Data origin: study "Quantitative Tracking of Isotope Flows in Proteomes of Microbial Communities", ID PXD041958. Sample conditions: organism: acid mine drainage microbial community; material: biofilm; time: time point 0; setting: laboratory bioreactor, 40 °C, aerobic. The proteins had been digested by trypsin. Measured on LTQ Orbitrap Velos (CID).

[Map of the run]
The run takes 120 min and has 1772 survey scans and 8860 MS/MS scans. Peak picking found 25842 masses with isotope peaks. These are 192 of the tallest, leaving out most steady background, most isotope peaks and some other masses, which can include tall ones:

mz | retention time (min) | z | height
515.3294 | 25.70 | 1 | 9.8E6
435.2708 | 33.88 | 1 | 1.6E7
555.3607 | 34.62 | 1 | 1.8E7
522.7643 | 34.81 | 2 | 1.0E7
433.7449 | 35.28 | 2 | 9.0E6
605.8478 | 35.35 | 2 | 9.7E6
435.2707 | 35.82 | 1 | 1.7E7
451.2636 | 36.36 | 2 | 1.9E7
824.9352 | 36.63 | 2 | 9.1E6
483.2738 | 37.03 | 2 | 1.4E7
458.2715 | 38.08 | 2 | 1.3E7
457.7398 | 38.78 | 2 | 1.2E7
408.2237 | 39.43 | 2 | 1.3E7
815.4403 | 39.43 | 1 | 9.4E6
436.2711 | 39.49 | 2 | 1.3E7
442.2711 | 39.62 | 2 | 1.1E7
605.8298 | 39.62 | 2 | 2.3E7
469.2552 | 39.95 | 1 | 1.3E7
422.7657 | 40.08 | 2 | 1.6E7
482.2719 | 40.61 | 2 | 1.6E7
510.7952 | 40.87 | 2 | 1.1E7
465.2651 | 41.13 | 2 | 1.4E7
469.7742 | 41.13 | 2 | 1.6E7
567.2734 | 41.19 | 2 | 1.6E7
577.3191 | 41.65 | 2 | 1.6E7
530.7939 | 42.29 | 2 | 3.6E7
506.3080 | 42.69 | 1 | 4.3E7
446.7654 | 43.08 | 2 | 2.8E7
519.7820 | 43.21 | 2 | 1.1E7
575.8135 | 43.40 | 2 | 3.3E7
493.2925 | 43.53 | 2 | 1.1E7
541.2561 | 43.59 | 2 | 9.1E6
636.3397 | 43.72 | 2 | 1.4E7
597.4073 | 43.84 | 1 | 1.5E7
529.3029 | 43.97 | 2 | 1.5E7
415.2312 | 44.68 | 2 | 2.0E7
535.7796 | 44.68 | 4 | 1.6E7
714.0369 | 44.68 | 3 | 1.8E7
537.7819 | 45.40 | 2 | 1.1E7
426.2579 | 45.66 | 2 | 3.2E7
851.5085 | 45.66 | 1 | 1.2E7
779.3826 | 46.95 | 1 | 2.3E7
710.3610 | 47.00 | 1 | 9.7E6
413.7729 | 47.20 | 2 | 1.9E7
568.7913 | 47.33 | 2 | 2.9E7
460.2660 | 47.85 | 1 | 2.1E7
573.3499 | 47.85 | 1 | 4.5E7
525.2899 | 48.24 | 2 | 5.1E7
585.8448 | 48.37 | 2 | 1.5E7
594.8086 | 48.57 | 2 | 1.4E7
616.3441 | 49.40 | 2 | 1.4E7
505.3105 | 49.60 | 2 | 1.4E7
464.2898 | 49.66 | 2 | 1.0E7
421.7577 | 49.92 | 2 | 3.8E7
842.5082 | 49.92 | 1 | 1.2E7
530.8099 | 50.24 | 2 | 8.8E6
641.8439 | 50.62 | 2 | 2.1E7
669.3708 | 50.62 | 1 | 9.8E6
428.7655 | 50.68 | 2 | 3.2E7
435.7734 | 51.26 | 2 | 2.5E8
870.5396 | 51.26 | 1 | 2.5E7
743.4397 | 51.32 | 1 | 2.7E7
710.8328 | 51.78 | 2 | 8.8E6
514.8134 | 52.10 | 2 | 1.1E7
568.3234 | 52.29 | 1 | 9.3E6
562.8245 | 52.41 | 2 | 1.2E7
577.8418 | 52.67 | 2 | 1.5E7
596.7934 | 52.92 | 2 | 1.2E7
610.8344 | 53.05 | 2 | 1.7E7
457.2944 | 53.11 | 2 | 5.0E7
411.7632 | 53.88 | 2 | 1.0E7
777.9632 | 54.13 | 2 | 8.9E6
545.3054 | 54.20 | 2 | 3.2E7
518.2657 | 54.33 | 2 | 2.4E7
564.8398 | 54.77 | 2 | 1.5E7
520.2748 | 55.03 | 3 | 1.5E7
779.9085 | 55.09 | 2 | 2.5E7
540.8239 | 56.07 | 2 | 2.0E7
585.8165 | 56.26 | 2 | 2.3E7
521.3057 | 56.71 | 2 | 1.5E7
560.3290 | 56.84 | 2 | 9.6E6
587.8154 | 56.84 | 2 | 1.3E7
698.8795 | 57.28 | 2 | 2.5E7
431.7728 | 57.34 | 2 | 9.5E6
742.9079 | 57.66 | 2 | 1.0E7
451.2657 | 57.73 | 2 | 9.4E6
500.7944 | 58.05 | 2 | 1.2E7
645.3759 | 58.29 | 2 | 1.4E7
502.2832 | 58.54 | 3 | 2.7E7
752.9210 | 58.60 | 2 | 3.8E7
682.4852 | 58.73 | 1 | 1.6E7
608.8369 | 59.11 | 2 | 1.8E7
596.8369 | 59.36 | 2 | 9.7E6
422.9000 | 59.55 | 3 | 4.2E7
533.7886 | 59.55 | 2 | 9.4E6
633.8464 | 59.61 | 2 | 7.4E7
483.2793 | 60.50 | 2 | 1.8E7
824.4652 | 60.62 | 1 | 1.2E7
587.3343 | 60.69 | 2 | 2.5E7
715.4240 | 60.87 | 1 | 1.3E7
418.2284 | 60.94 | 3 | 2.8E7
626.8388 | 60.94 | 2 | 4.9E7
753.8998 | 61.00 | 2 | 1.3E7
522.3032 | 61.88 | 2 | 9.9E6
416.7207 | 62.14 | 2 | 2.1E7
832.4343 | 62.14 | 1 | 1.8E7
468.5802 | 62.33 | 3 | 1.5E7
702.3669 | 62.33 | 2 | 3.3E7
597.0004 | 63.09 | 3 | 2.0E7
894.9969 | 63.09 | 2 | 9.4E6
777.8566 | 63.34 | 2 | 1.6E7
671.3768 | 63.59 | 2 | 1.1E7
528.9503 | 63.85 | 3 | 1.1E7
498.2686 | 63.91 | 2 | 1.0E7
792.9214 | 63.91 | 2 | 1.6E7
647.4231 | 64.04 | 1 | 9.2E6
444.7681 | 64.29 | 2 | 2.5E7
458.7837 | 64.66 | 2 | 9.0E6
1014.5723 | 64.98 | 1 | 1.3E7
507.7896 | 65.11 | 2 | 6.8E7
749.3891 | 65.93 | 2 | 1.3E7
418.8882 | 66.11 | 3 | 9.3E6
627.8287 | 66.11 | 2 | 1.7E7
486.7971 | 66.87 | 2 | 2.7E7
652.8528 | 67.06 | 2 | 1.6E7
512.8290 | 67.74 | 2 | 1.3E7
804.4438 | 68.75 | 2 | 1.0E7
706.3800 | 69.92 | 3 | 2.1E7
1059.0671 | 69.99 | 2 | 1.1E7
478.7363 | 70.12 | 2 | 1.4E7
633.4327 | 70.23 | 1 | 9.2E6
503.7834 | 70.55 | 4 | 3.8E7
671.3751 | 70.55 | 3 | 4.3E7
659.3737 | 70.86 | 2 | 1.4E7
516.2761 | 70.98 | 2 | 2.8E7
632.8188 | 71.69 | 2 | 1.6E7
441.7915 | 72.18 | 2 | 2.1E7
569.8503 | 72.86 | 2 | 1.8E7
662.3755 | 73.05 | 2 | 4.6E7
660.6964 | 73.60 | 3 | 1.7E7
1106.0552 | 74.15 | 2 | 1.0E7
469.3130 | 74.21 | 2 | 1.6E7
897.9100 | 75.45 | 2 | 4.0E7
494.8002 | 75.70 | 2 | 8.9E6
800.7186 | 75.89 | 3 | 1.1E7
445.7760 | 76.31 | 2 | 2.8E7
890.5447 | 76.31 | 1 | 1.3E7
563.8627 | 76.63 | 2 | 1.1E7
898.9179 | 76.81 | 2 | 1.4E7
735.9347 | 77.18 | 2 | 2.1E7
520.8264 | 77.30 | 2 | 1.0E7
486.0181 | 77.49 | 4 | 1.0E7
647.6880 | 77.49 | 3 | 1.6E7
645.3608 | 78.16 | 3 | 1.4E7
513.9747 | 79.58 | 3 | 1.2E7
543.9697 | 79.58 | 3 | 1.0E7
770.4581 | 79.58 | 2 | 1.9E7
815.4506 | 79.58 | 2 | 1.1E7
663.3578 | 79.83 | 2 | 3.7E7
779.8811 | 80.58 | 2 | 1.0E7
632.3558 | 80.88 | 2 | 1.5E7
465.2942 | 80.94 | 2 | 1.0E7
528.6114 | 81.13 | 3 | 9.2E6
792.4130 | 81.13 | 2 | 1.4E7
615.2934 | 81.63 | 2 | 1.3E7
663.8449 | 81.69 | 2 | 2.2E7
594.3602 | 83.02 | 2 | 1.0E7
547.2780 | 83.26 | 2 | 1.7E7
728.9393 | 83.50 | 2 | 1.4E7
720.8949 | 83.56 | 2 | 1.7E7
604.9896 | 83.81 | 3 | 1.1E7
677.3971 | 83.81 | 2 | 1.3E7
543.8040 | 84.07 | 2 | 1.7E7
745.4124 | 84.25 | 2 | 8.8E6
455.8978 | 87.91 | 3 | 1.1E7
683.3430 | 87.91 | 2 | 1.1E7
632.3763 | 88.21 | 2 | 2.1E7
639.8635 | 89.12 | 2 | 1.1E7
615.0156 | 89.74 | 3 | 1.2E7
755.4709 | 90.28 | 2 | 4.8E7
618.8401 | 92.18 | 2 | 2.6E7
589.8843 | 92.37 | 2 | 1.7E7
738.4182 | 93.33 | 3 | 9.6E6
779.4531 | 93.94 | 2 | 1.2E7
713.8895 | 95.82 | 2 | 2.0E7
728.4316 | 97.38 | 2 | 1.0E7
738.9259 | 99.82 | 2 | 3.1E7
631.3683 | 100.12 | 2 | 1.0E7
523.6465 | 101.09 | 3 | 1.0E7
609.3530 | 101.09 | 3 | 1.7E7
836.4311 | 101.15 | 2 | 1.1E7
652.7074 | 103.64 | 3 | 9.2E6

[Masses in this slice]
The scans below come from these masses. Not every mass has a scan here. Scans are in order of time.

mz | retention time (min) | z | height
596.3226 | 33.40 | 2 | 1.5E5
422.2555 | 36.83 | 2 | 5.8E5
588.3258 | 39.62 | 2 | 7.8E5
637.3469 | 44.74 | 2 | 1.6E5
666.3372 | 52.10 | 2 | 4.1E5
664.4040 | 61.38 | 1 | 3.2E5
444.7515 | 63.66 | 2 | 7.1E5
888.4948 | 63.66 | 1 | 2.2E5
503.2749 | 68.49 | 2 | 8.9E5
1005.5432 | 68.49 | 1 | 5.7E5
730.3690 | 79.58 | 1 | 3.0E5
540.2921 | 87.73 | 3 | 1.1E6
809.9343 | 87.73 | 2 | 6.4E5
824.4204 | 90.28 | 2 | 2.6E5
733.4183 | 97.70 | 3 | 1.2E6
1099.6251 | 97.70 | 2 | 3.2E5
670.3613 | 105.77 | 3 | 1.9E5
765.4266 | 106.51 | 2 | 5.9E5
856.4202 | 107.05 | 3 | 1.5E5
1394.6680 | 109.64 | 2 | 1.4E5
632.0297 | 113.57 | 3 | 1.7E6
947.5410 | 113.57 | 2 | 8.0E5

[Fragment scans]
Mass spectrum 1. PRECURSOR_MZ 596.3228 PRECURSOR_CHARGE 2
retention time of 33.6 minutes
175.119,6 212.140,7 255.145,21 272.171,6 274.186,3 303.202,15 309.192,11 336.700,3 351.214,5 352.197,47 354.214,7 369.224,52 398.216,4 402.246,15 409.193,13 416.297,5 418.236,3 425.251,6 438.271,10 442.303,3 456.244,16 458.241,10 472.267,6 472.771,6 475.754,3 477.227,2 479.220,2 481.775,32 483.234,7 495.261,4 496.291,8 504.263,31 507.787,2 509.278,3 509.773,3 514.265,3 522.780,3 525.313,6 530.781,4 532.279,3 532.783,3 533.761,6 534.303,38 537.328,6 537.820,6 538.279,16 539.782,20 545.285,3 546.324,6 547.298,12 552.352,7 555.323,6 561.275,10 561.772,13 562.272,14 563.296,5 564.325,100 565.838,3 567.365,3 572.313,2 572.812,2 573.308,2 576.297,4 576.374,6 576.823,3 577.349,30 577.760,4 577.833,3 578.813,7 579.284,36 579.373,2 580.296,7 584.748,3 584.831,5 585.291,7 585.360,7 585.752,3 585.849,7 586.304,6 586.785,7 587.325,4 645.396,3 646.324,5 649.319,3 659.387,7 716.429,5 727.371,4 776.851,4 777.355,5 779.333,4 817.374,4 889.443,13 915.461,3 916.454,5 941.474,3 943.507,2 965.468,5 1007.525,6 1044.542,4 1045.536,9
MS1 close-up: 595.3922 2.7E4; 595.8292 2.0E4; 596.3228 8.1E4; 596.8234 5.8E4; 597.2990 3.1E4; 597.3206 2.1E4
Proposed peptide: IAGSM(+15.99)AVKDGVK (strong)
Identified fragments: precursor-CH4SO++ (564.325), y10++ (504.263), y11++ (539.782), y3 (303.202), b9 (889.443), b11 (1045.536), y10-CH4SO++ isotope (472.771), y5 (546.324), y10 (1007.525), y10-CH4SO++ (472.267), b7 (646.324), y7 (716.429), precursor-H2O++ (587.325), y10-H2O++ (495.261), y11-H2O++ (530.781), y9++ (475.754), y6 (645.396), b11-H2O++ (514.265), y11-CH4SO++ (507.787)

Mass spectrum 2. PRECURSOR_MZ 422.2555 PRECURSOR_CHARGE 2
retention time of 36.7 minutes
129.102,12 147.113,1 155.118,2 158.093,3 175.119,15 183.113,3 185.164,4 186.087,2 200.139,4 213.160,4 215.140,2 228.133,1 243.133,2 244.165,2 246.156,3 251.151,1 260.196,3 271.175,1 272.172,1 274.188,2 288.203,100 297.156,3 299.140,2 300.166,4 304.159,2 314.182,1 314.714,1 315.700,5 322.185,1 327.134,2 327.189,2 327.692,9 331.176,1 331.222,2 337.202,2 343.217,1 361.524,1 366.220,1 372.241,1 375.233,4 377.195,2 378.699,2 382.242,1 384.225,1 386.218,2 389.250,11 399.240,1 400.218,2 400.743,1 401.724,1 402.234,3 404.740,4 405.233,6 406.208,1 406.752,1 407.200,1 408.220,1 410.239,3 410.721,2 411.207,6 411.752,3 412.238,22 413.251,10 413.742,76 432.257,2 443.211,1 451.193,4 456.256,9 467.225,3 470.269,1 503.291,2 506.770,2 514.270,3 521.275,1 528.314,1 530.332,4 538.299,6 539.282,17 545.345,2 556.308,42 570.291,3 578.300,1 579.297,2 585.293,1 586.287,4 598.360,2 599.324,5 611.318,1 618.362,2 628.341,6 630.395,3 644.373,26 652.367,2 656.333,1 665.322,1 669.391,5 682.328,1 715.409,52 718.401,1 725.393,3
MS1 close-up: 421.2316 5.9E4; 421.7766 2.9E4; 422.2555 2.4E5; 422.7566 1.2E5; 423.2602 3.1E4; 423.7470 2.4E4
Proposed peptide: KANLEIR (weak)
Identified fragments: y2 (288.203), precursor-NH3++ (413.742), y6 (715.409), b5 (556.308), y5 (644.373), b5-NH3 (539.282), y1 (175.119), precursor-H2O++ (413.251), b5-H2O (538.299), b6 (669.391), b2 (200.139), y4 (530.332), b2-NH3 (183.113), b3-NH3 (297.156), b4-NH3 (410.239), y1-NH3 (158.093), int(LE) (243.133), y3-NH3 (400.218), int(LE-CO) (215.140), b6-NH3 (652.367), int(AN) (186.087), y2-NH3 (271.175), b3 (314.182), a5 (528.314), int(NL) (228.133)

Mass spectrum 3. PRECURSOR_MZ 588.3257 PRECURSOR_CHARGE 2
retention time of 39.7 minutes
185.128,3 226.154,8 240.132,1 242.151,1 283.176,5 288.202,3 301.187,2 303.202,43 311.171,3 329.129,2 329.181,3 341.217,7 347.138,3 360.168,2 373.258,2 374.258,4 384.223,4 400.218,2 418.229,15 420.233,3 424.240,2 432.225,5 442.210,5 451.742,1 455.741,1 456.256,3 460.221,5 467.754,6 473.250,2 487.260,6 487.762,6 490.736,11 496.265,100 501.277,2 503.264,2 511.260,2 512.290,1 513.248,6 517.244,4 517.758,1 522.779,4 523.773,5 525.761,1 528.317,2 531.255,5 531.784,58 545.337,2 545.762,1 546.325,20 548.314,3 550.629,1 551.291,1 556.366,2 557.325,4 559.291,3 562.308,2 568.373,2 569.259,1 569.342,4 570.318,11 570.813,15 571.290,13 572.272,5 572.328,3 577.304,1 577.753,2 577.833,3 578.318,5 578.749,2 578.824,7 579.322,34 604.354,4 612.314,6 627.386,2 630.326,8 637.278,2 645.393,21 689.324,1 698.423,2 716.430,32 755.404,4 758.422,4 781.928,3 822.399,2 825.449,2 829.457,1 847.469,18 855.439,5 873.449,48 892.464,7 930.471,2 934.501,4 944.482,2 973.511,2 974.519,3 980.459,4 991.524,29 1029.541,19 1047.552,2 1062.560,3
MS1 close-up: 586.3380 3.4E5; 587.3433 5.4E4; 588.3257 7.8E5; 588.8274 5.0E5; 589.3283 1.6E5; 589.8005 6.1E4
Compared with scan 1, this peptide measures about 15.99 Da lighter. The peaks in common include that scan's y3, y5, y6 and y7. Shifted by that mass, divided by the ion's charge: scan 1's b7 to 630.326, b9 to 873.449, b11 to 1029.541, y9++ to 467.754, y10 to 991.524.
Proposed peptide: IAGSMAVKDGVK (very strong)
Identified fragments: y10++ (496.265), y11++ (531.784), b9 (873.449), y3 (303.202), precursor-H2O++ (579.322), y7 (716.430), y10 (991.524), y6 (645.393), y5 (546.325), b11 (1029.541), y8 (847.469), y4 (418.229), b7 (630.326), b6-H2O (513.248), y9++ (467.754), y10-H2O++ isotope (487.762), y10-H2O++ (487.260), b7-H2O (612.314), b9-H2O (855.439), b6 (531.255), b5-H2O (442.210), b5 (460.221), a5 (432.225), y9 (934.501), y11-H2O++ (522.779), b8 (758.422), b4 (329.181), int(AGSM) (347.138), y11 (1062.560), b2 (185.128), b4-H2O (311.171), y10-H2O isotope (974.519), y10-H2O (973.511), b10 (930.471), y7-H2O (698.423), a6 (503.264), y8++ (424.240), y4-H2O (400.218), y5-H2O (528.317), a4 (301.187), y6-H2O (627.386), b3 (242.151), y8-H2O (829.457)

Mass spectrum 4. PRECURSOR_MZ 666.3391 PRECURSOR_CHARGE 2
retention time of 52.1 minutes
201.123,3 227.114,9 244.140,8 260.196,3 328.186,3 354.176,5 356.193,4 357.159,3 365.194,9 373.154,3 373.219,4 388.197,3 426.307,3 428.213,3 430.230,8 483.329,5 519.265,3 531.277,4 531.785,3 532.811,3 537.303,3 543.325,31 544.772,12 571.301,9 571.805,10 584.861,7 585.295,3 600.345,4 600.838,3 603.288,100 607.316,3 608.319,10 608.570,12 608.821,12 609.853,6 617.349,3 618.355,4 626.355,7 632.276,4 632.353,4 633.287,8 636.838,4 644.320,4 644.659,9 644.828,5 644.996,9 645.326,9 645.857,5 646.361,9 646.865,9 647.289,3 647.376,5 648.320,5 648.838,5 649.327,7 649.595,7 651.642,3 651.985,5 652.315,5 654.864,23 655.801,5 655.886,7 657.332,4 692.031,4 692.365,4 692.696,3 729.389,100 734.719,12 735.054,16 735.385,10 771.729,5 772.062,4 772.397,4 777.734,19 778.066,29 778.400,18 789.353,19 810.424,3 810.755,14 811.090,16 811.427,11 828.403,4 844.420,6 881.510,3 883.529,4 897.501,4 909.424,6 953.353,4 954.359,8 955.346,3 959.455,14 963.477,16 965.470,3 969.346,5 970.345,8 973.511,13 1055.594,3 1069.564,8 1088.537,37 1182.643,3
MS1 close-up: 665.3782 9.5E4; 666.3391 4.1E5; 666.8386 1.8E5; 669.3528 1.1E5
Proposed peptide: SRPFDGEGLPTR (moderate)
Identified fragments: b5 (603.288), y7 (729.389), y10 (1088.537), y5 (543.325), b7 (789.353), b9 (959.455), y10++ (544.772), b2-NH3 (227.114), b2 (244.140), y8 (844.420), precursor-H2O++ (657.332), y3 (373.219), y3-NH3 (356.193)

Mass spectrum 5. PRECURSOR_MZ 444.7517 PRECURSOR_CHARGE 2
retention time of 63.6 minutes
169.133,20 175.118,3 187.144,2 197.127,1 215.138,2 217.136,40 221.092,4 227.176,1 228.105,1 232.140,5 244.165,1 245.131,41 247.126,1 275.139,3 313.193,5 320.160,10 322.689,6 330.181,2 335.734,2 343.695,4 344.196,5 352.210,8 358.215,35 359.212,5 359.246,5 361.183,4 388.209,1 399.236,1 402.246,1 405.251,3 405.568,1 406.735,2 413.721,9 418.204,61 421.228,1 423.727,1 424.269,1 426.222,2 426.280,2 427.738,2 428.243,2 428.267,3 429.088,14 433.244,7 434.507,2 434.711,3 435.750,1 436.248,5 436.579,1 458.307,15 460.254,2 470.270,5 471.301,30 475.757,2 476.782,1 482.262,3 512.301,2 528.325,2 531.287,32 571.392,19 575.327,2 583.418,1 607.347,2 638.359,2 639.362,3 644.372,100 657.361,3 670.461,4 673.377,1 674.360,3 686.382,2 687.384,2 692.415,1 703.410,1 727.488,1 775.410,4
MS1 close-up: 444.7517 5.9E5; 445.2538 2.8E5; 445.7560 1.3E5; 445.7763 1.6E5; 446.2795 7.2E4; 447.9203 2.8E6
Proposed peptide: IMLLGEGR (very strong)
Identified fragments: y6 (644.372), y4 (418.204), b2 (245.131), a2 (217.136), b3 (358.215), y5 (531.287), b4 (471.301), y6++ (322.689), y2 (232.140), y7 (775.410), y3 (361.183), y1 (175.118), b6 (657.361), b5 (528.325), y7++ (388.209), precursor-H2O++ (435.750), int(LL) (227.176)

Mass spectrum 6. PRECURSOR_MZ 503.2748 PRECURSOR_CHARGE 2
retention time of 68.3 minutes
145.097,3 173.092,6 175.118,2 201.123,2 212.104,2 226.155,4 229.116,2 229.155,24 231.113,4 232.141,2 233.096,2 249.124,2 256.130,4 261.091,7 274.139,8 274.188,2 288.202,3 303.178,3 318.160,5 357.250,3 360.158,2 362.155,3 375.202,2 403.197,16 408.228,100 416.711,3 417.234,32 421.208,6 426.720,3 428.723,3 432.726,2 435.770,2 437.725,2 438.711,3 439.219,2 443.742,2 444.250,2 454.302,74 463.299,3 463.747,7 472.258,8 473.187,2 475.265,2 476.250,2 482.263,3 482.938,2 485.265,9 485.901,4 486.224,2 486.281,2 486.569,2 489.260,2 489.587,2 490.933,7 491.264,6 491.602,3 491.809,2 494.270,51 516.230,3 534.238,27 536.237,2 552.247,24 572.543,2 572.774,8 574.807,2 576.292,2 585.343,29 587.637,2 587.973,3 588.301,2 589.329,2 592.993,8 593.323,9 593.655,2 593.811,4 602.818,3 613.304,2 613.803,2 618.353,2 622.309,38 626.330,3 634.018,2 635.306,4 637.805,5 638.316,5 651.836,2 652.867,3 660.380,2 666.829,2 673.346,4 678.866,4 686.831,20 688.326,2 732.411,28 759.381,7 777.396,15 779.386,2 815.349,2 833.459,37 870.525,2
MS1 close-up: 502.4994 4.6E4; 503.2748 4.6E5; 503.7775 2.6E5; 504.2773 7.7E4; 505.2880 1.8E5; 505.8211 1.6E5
Proposed peptide: TATFMPKPL (very strong)
Identified fragments: y7-H2O++ (408.228), y4 (454.302), precursor-H2O++ (494.270), y7 (833.459), y7++ (417.234), y5 (585.343), y6 (732.411), b5-H2O (534.238), b5 (552.247), y2 (229.155), b4-H2O (403.197), b7 (777.396), b3 (274.139), b7-H2O (759.381), b2 (173.092), b4 (421.208), int(TF-H2O) (231.113), b3-H2O (256.130), int(PK) (226.155), a2 (145.097), y3 (357.250), b8-H2O++ (428.723), y8-H2O++ (443.742), b8++ (437.725), int(TF) (249.124)

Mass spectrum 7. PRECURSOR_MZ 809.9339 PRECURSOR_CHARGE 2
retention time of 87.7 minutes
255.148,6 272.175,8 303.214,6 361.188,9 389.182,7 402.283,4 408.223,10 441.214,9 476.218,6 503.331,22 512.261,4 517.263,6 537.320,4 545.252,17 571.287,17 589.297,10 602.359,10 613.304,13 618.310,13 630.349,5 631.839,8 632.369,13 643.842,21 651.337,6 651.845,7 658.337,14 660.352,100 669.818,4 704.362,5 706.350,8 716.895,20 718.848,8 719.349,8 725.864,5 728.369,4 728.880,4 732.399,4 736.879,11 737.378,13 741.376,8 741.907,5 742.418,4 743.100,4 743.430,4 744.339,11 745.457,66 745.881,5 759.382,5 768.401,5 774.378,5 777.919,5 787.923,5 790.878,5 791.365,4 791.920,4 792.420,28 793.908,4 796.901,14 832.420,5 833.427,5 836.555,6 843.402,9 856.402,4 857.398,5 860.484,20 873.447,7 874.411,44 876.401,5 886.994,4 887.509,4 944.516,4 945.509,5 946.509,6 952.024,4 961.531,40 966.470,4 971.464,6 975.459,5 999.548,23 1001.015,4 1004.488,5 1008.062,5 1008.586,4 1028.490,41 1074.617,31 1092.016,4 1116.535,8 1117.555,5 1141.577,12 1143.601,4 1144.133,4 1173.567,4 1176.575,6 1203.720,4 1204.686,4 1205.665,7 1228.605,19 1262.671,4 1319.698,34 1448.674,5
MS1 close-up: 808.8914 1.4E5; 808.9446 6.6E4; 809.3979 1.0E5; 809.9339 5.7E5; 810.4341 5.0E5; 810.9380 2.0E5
Proposed peptide: WLGGMLTN(+0.98)LQ(+0.98)TVRK (very strong)
Identified fragments: y12++ (660.352), y6 (745.457), b8 (874.411), y8 (961.531), y12 (1319.698), y9 (1074.617), y4 (503.331), y7 (860.484), y13++ (716.895), b5 (545.252), b6 (658.337), b13++ isotope (737.378), y5 (632.369), b13++ (736.879), a2 (272.175), b10 (1116.535), y11++ (631.839), b7-H2O (741.376), y10 (1205.665), y12-NH3++ (651.845), y2 (303.214), y12-H2O++ (651.337), b7 (759.382), b8-NH3 (857.398), b8-H2O (856.402), y11 (1262.671), b13-NH3++ (728.369), y3 (402.283), y8-NH3 (944.516)

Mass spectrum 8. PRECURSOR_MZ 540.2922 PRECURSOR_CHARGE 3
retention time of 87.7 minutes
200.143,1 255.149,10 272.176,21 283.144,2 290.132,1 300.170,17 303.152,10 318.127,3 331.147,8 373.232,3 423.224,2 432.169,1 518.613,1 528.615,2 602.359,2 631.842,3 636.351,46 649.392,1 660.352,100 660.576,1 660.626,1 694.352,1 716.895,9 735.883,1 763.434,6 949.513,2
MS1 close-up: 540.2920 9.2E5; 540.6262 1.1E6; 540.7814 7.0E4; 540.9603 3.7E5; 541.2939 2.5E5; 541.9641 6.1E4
Same neutral mass as scan 7, at another charge and at about the same time. Recurring here: scan 7's y11++, y12++ and y13++.
Proposed peptide: WLGGMLTN(+0.98)LQ(+0.98)TVRK (moderate)
Identified fragments: y12++ (660.352), a2 (272.176), b2 (300.170), y13++ (716.895), y11++ (631.842), y6++ (373.232)

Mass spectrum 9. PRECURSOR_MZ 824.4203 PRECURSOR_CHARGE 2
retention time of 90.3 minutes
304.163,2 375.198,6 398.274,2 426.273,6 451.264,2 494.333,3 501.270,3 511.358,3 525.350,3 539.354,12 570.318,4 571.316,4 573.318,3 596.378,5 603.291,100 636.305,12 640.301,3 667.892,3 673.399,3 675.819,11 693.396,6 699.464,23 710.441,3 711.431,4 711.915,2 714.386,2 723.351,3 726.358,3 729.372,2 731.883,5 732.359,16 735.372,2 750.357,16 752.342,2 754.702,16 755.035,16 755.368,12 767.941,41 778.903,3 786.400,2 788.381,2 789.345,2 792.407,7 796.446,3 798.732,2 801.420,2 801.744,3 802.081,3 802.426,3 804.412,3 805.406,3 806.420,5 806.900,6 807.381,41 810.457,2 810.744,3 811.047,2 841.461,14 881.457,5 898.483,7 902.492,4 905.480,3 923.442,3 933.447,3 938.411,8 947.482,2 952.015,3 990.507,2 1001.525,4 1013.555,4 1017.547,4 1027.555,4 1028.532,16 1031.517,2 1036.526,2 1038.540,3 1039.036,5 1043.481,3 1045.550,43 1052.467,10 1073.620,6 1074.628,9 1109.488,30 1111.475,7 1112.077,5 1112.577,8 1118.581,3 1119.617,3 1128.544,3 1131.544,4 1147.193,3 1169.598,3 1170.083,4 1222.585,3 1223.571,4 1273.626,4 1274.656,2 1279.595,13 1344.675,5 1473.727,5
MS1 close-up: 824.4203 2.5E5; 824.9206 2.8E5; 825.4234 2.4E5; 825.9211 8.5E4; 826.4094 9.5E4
Proposed peptide: IALAGLGNMGFPMAER (very strong)
Identified fragments: y5 (603.291), b11 (1045.550), y7 (807.381), y10 (1109.488), y14++ (732.359), y6 (750.357), b11-NH3 (1028.532), b9 (841.461), y12 (1279.595), b6 (539.354), y13++ (675.819), y9 (1052.467), y8 (938.411), b10 (898.483), y3 (375.198), b8-NH3 (693.396), b5 (426.273), b10-NH3 (881.457), b7 (596.378), b14 (1344.675), b15 (1473.727), b11-H2O (1027.555), a6 (511.358), y14-H2O++ (723.351), y12++ (640.301), y11 (1222.585), y2 (304.163), a5 (398.274)

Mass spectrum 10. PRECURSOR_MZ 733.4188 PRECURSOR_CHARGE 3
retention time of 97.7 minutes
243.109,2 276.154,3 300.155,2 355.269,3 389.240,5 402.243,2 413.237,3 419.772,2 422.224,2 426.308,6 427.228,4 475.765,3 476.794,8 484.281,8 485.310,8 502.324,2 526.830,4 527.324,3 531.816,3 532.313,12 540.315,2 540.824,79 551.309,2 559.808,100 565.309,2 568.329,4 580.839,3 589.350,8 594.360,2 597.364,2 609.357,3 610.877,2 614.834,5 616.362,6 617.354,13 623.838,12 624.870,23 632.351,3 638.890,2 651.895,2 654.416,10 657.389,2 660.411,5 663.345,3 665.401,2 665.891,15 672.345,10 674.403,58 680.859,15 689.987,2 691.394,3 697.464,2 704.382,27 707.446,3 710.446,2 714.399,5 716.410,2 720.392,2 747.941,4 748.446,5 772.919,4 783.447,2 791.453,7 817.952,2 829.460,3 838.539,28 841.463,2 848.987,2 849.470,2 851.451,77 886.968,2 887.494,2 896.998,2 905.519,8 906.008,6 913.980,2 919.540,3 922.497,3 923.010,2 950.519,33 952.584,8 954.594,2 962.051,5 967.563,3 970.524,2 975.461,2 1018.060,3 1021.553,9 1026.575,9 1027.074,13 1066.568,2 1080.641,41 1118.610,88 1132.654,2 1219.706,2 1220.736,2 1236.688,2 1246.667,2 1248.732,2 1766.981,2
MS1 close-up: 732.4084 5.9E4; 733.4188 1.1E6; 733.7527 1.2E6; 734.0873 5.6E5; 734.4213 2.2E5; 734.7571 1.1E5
Proposed peptide: KILADLALNQPAVFSDLLEK (very strong)
Identified fragments: y10++ (559.808), y10 (1118.610), b10++ (540.824), y7 (851.451), b13++ (674.403), b10 (1080.641), y8 (950.519), b8 (838.539), y6 (704.382), b12++ (624.870), y12++ (680.859), b13-NH3++ (665.891), b19++ isotope (1027.074), y5 (617.354), y11++ (623.838), b10-NH3++ (532.313), y12-NH3++ (672.345), b6 (654.416), y9 (1021.553), b19++ (1026.575), b9 (952.584), b9++ (476.794), b11++ (589.350), b15++ (791.453), b12-NH3++ (616.362), b4 (426.308), b18++ (962.051), b14++ isotope (748.446), y11-H2O++ (614.834), y3 (389.240), y14++ (772.919), int(ALNQ) (427.228), b14++ (747.941), b7-H2O (707.446), b19-NH3++ (1018.060), y2 (276.154), y8++ (475.765), y15++ (829.460), b3 (355.269), y17++ (922.497), b11-NH3++ (580.839), int(ILAD) (413.237), b10-H2O++ (531.816), y11 (1246.667), b13-H2O++ (665.401), y17-NH3++ (913.980), y4 (502.324), int(NQ) (243.109), b8++ (419.772), b12 (1248.732), y18-NH3++ (970.524), y16++ (886.968), int(LAD) (300.155), a12 (1220.736), b17-NH3++ (896.998)

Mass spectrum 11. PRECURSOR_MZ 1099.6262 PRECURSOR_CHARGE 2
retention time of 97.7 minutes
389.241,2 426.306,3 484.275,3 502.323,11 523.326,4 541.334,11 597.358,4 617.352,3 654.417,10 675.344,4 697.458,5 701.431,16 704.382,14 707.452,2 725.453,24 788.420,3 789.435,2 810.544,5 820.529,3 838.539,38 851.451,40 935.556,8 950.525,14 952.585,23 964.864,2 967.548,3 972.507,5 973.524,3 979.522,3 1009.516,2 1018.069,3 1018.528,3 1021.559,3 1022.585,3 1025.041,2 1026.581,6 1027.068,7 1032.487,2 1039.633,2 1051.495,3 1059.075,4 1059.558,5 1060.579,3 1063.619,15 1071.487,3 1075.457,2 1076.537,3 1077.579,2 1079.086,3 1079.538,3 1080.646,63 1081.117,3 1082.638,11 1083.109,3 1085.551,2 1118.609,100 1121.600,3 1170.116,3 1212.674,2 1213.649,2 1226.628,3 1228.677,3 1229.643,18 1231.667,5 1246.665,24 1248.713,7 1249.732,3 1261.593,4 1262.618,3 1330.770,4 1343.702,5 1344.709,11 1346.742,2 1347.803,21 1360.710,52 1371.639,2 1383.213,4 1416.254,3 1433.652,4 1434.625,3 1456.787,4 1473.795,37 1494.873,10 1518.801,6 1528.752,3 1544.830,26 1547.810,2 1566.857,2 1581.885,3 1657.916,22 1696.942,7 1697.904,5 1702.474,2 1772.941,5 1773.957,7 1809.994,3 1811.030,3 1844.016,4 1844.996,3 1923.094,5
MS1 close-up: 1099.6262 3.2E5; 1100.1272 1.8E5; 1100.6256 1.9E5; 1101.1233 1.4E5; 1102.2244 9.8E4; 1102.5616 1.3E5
Same neutral mass as scan 10, in a different charge state and at about the same time. Shared peaks include that scan's y4, y5, y6, y7, y8, y9, y10 and y11.
Proposed peptide: KILADLALNQPAVFSDLLEK (very strong)
Identified fragments: y10 (1118.609), b10 (1080.646), y12 (1360.710), y7 (851.451), b8 (838.539), y13 (1473.795), y14 (1544.830), y11 (1246.665), b7 (725.453), b9 (952.585), y15 (1657.916), b13 (1347.803), y11-NH3 (1229.643), b10-NH3 (1063.619), y6 (704.382), y8 (950.525), b5 (541.334), y4 (502.323), b14 (1494.873), b6 (654.417), b9-NH3 (935.556), b16 (1696.942), b12 (1248.713), y19-NH3++ (1027.068), y16 isotope (1773.957), b19++ (1026.581), y16 (1772.941), b18 (1923.094), a7 (697.458), a8 (810.544), y12-NH3 (1343.702), b5-H2O (523.326), y13-NH3 (1456.787), b13-NH3 (1330.770), y9 (1021.559), b8-H2O (820.529), b19-NH3++ (1018.069), y5 (617.352), b15 (1581.885), b4 (426.306), b17 (1809.994), y3 (389.241), b7-H2O (707.452)

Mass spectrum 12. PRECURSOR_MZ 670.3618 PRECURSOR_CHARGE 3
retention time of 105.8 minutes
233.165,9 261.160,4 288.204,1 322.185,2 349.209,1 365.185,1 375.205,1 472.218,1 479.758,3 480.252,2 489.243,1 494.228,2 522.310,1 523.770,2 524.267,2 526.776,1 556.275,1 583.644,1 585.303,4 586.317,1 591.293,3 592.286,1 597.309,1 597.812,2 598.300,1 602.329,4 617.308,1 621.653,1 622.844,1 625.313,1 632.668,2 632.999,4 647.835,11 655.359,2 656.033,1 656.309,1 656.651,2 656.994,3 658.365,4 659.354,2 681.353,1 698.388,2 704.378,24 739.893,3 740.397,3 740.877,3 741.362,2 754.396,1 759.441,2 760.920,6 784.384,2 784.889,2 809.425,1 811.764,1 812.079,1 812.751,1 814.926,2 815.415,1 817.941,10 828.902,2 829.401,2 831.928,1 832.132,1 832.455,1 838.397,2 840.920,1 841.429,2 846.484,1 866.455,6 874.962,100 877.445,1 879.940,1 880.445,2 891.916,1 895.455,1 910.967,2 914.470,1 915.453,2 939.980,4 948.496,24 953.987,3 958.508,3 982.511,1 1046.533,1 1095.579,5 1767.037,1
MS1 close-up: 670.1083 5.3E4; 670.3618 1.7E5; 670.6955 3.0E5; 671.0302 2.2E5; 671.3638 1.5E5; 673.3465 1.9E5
Proposed peptide: IFNNLLLELTGFDSKER (very strong)
Identified fragments: y15++ (874.962), y12++ (704.378), y16++ (948.496), y11++ (647.835), y14++ (817.941), a2 (233.165), y13++ (760.920), y15-NH3++ (866.455), b5 (602.329), y16-NH3++ (939.980), b2 (261.160), b5-NH3 (585.303), y16+++ isotope (632.999), y10++ (591.293), y16+++ (632.668), b6-NH3 (698.388), y7 (838.397), b4-NH3 (472.218), y15+++ (583.644), y14-NH3++ (809.425), b3 (375.205), y9++ (526.776), b4 (489.243)

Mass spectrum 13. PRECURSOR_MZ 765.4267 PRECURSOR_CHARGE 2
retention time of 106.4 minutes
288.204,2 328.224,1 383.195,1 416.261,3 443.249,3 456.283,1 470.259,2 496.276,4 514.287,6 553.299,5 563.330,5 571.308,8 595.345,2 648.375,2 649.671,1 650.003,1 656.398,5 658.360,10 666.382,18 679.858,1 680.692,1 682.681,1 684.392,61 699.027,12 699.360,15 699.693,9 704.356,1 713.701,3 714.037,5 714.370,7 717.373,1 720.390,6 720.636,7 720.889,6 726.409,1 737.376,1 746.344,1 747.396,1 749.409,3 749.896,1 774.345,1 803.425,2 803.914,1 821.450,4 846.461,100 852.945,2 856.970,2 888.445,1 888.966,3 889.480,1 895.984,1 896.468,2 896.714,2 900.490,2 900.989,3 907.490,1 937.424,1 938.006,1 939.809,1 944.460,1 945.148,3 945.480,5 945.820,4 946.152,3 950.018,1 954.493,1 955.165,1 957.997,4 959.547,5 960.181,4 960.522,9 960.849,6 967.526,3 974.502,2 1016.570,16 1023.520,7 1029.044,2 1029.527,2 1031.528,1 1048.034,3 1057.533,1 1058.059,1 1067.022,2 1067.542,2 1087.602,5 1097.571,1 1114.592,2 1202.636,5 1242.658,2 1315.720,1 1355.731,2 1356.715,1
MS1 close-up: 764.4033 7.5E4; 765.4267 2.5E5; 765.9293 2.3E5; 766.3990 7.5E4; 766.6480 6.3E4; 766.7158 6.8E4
Proposed peptide: TLLDAGLPWFQLR (very strong)
Identified fragments: y6 (846.461), b7 (684.392), b7-H2O (666.382), y8 (1016.570), y11++ (658.360), b6 (571.308), b5 (514.287), y7 (959.547), b6-H2O (553.299), y9 (1087.602), y10 (1202.636), y4 (563.330), a7 (656.398), b5-H2O (496.276), y3 (416.261), b4 (443.249), b9 (967.526), y5 (749.409), b10 (1114.592), b12 (1355.731), y2 (288.204), b11 (1242.658), y11 (1315.720), b3 (328.224)

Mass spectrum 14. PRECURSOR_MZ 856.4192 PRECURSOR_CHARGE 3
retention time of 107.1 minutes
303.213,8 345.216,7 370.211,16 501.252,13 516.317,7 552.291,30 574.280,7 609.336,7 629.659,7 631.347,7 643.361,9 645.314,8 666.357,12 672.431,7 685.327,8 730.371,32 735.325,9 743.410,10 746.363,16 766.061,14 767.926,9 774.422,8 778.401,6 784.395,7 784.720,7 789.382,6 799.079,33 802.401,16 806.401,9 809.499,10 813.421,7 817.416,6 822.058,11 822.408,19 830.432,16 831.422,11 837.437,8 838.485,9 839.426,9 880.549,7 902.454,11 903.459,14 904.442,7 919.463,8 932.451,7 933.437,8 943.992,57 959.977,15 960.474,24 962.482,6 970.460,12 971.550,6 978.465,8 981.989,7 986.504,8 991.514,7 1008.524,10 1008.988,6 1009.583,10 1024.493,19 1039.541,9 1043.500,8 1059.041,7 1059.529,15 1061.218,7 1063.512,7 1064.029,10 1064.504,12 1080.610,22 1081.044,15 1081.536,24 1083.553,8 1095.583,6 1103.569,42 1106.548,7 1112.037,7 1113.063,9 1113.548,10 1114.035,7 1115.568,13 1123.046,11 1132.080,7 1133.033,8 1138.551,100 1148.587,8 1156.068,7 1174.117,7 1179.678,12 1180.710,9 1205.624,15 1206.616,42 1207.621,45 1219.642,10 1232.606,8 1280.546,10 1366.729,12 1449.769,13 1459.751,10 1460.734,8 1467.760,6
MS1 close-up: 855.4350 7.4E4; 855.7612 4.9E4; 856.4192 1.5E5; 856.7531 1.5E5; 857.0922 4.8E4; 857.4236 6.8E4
Proposed peptide: YKDLQ(+0.98)DIIAILGMDELSDDDKR (moderate)
Identified fragments: y20++ (1138.551), b17++ (960.474), y18++ (1024.493), y19++ (1081.044), y17++ (959.977), y16++ (902.454), y11 (1280.546), y6 (735.325), y2 (303.213), b20++ (1133.033), y14++ (789.382), b18-H2O++ (1008.988)

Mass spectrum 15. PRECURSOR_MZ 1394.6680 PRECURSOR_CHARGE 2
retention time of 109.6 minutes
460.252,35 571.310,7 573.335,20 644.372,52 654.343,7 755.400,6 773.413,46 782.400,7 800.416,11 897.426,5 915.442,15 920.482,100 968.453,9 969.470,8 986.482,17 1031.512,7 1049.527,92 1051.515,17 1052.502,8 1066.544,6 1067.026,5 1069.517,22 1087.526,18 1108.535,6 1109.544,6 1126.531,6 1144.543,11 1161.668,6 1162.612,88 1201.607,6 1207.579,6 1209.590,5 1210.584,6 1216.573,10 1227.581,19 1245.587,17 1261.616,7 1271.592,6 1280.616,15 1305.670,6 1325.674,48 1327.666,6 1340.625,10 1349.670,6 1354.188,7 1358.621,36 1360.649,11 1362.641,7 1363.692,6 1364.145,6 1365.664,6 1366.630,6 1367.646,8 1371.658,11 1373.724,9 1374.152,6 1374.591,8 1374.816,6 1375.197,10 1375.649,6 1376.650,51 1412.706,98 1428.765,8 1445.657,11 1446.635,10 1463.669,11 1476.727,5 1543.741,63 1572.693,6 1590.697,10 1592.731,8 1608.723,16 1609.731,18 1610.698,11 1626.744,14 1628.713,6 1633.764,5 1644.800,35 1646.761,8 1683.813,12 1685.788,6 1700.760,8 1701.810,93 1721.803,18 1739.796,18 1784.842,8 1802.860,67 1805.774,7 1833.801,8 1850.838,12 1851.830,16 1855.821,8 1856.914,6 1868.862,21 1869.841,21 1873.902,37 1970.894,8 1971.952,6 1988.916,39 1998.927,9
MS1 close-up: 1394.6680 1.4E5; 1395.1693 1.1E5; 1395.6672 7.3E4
Proposed peptide: IDQTLTQDATGTMSYLQ(+0.98)FEALGLDR (very strong)
Identified fragments: y8 (920.482), y12 (1412.706), y15 (1701.810), y9 (1049.527), y10 (1162.612), y16 (1802.860), y13 (1543.741), y6 (644.372), b13 (1376.650), y11 (1325.674), y7 (773.413), y18 (1988.916), y17 (1873.902), b13-H2O (1358.621), y4 (460.252), y14 (1644.800), b10-H2O (1069.517), b17 (1868.862), y5 (573.335), b12-H2O (1227.581), b16-H2O (1721.803), b10 (1087.526), b15-H2O isotope (1609.731), b9 (986.482), b12 (1245.587), b17-NH3 (1851.830), b15-H2O (1608.723), b8 (915.442), y23++ (1280.616), b15 (1626.744), b17-H2O (1850.838), y15-H2O (1683.813), b14 (1463.669), b11 (1144.543), b14-H2O (1445.657), b7 (800.416), b14-NH3 (1446.635), y22++ (1216.573), y16-H2O (1784.842), b7-H2O (782.400), b5 (571.310), y9-H2O (1031.512), b6-H2O (654.343), b11-H2O (1126.531), y7-H2O (755.400), y22-H2O++ (1207.579), b8-H2O (897.426)

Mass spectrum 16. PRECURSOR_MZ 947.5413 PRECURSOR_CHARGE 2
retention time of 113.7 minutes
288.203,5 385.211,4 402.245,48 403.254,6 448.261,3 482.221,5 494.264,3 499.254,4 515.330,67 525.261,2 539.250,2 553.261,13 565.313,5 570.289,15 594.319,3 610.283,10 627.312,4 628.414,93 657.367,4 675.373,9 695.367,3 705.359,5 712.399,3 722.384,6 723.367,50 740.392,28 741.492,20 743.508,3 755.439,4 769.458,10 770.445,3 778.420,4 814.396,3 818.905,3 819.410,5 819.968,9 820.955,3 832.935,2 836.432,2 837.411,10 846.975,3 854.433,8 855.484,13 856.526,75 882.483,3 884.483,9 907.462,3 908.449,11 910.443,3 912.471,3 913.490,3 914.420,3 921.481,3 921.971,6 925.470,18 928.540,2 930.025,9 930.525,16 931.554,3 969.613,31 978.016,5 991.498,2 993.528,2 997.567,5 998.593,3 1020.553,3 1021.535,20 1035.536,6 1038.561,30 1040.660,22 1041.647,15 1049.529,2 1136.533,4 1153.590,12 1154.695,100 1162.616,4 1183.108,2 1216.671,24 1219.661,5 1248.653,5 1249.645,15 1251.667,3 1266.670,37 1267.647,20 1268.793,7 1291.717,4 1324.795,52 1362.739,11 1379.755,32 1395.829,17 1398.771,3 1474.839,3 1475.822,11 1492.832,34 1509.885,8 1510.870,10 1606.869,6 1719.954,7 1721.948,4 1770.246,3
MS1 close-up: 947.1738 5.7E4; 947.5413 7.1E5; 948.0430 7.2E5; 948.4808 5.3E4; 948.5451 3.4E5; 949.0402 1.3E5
Proposed peptide: ALAENAGINAIDILINLR (very strong)
Identified fragments: y10 (1154.695), y5 (628.414), y7 (856.526), y4 (515.330), y12 (1324.795), b8-NH3 (723.367), y3 (402.245), b13 (1266.670), b15 (1492.832), b14 (1379.755), y8 (969.613), b11 (1038.561), b8 (740.392), y9 (1040.660), y6 (741.492), b11-NH3 (1021.535), b10 (925.470), y13 (1395.829), b13-NH3 (1249.645), b6 (570.289), b6-NH3 (553.261), y16++ (855.484), b12 (1153.590), b10-NH3 (908.449), b14-NH3 (1362.739), b15-NH3 (1475.822), b9-NH3 (837.411), b7-NH3 (610.283), y15++ (819.968), b9 (854.433), y14 (1509.885), b17 (1719.954), b8-H2O (722.384), b16 (1606.869), b5-NH3 (482.221), y2 (288.203), b13-H2O (1248.653), y14++ (755.439), b7 (627.312), b5 (499.254), b4 (385.211), y16-NH3++ (846.975), b11-H2O (1020.553), a8 (712.399), b10-H2O (907.462), b15-H2O (1474.839), b9-H2O (836.432)

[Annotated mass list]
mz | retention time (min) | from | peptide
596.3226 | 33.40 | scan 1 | IAGSM(+15.99)AVKDGVK
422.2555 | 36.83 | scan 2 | KANLEIR (uncertain)
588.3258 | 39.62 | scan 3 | IAGSMAVKDGVK
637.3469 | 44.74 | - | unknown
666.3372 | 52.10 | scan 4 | SRPFDGEGLPTR (uncertain)
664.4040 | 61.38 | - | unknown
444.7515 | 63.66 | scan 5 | IMLLGEGR
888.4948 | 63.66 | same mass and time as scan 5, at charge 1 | IMLLGEGR
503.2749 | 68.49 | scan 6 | TATFMPKPL
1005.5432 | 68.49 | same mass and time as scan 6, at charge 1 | TATFMPKPL
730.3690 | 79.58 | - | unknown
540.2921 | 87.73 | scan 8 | WLGGMLTN(+0.98)LQ(+0.98)TVRK (uncertain)
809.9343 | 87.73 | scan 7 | WLGGMLTN(+0.98)LQ(+0.98)TVRK
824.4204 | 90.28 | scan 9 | IALAGLGNMGFPMAER
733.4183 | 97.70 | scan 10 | KILADLALNQPAVFSDLLEK
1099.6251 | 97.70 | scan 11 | KILADLALNQPAVFSDLLEK
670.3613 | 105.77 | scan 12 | IFNNLLLELTGFDSKER
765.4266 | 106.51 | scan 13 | TLLDAGLPWFQLR
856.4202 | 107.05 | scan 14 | YKDLQ(+0.98)DIIAILGMDELSDDDKR (uncertain)
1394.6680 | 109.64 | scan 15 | IDQTLTQDATGTMSYLQ(+0.98)FEALGLDR
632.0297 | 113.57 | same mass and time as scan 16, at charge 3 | ALAENAGINAIDILINLR
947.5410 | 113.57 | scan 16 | ALAENAGINAIDILINLR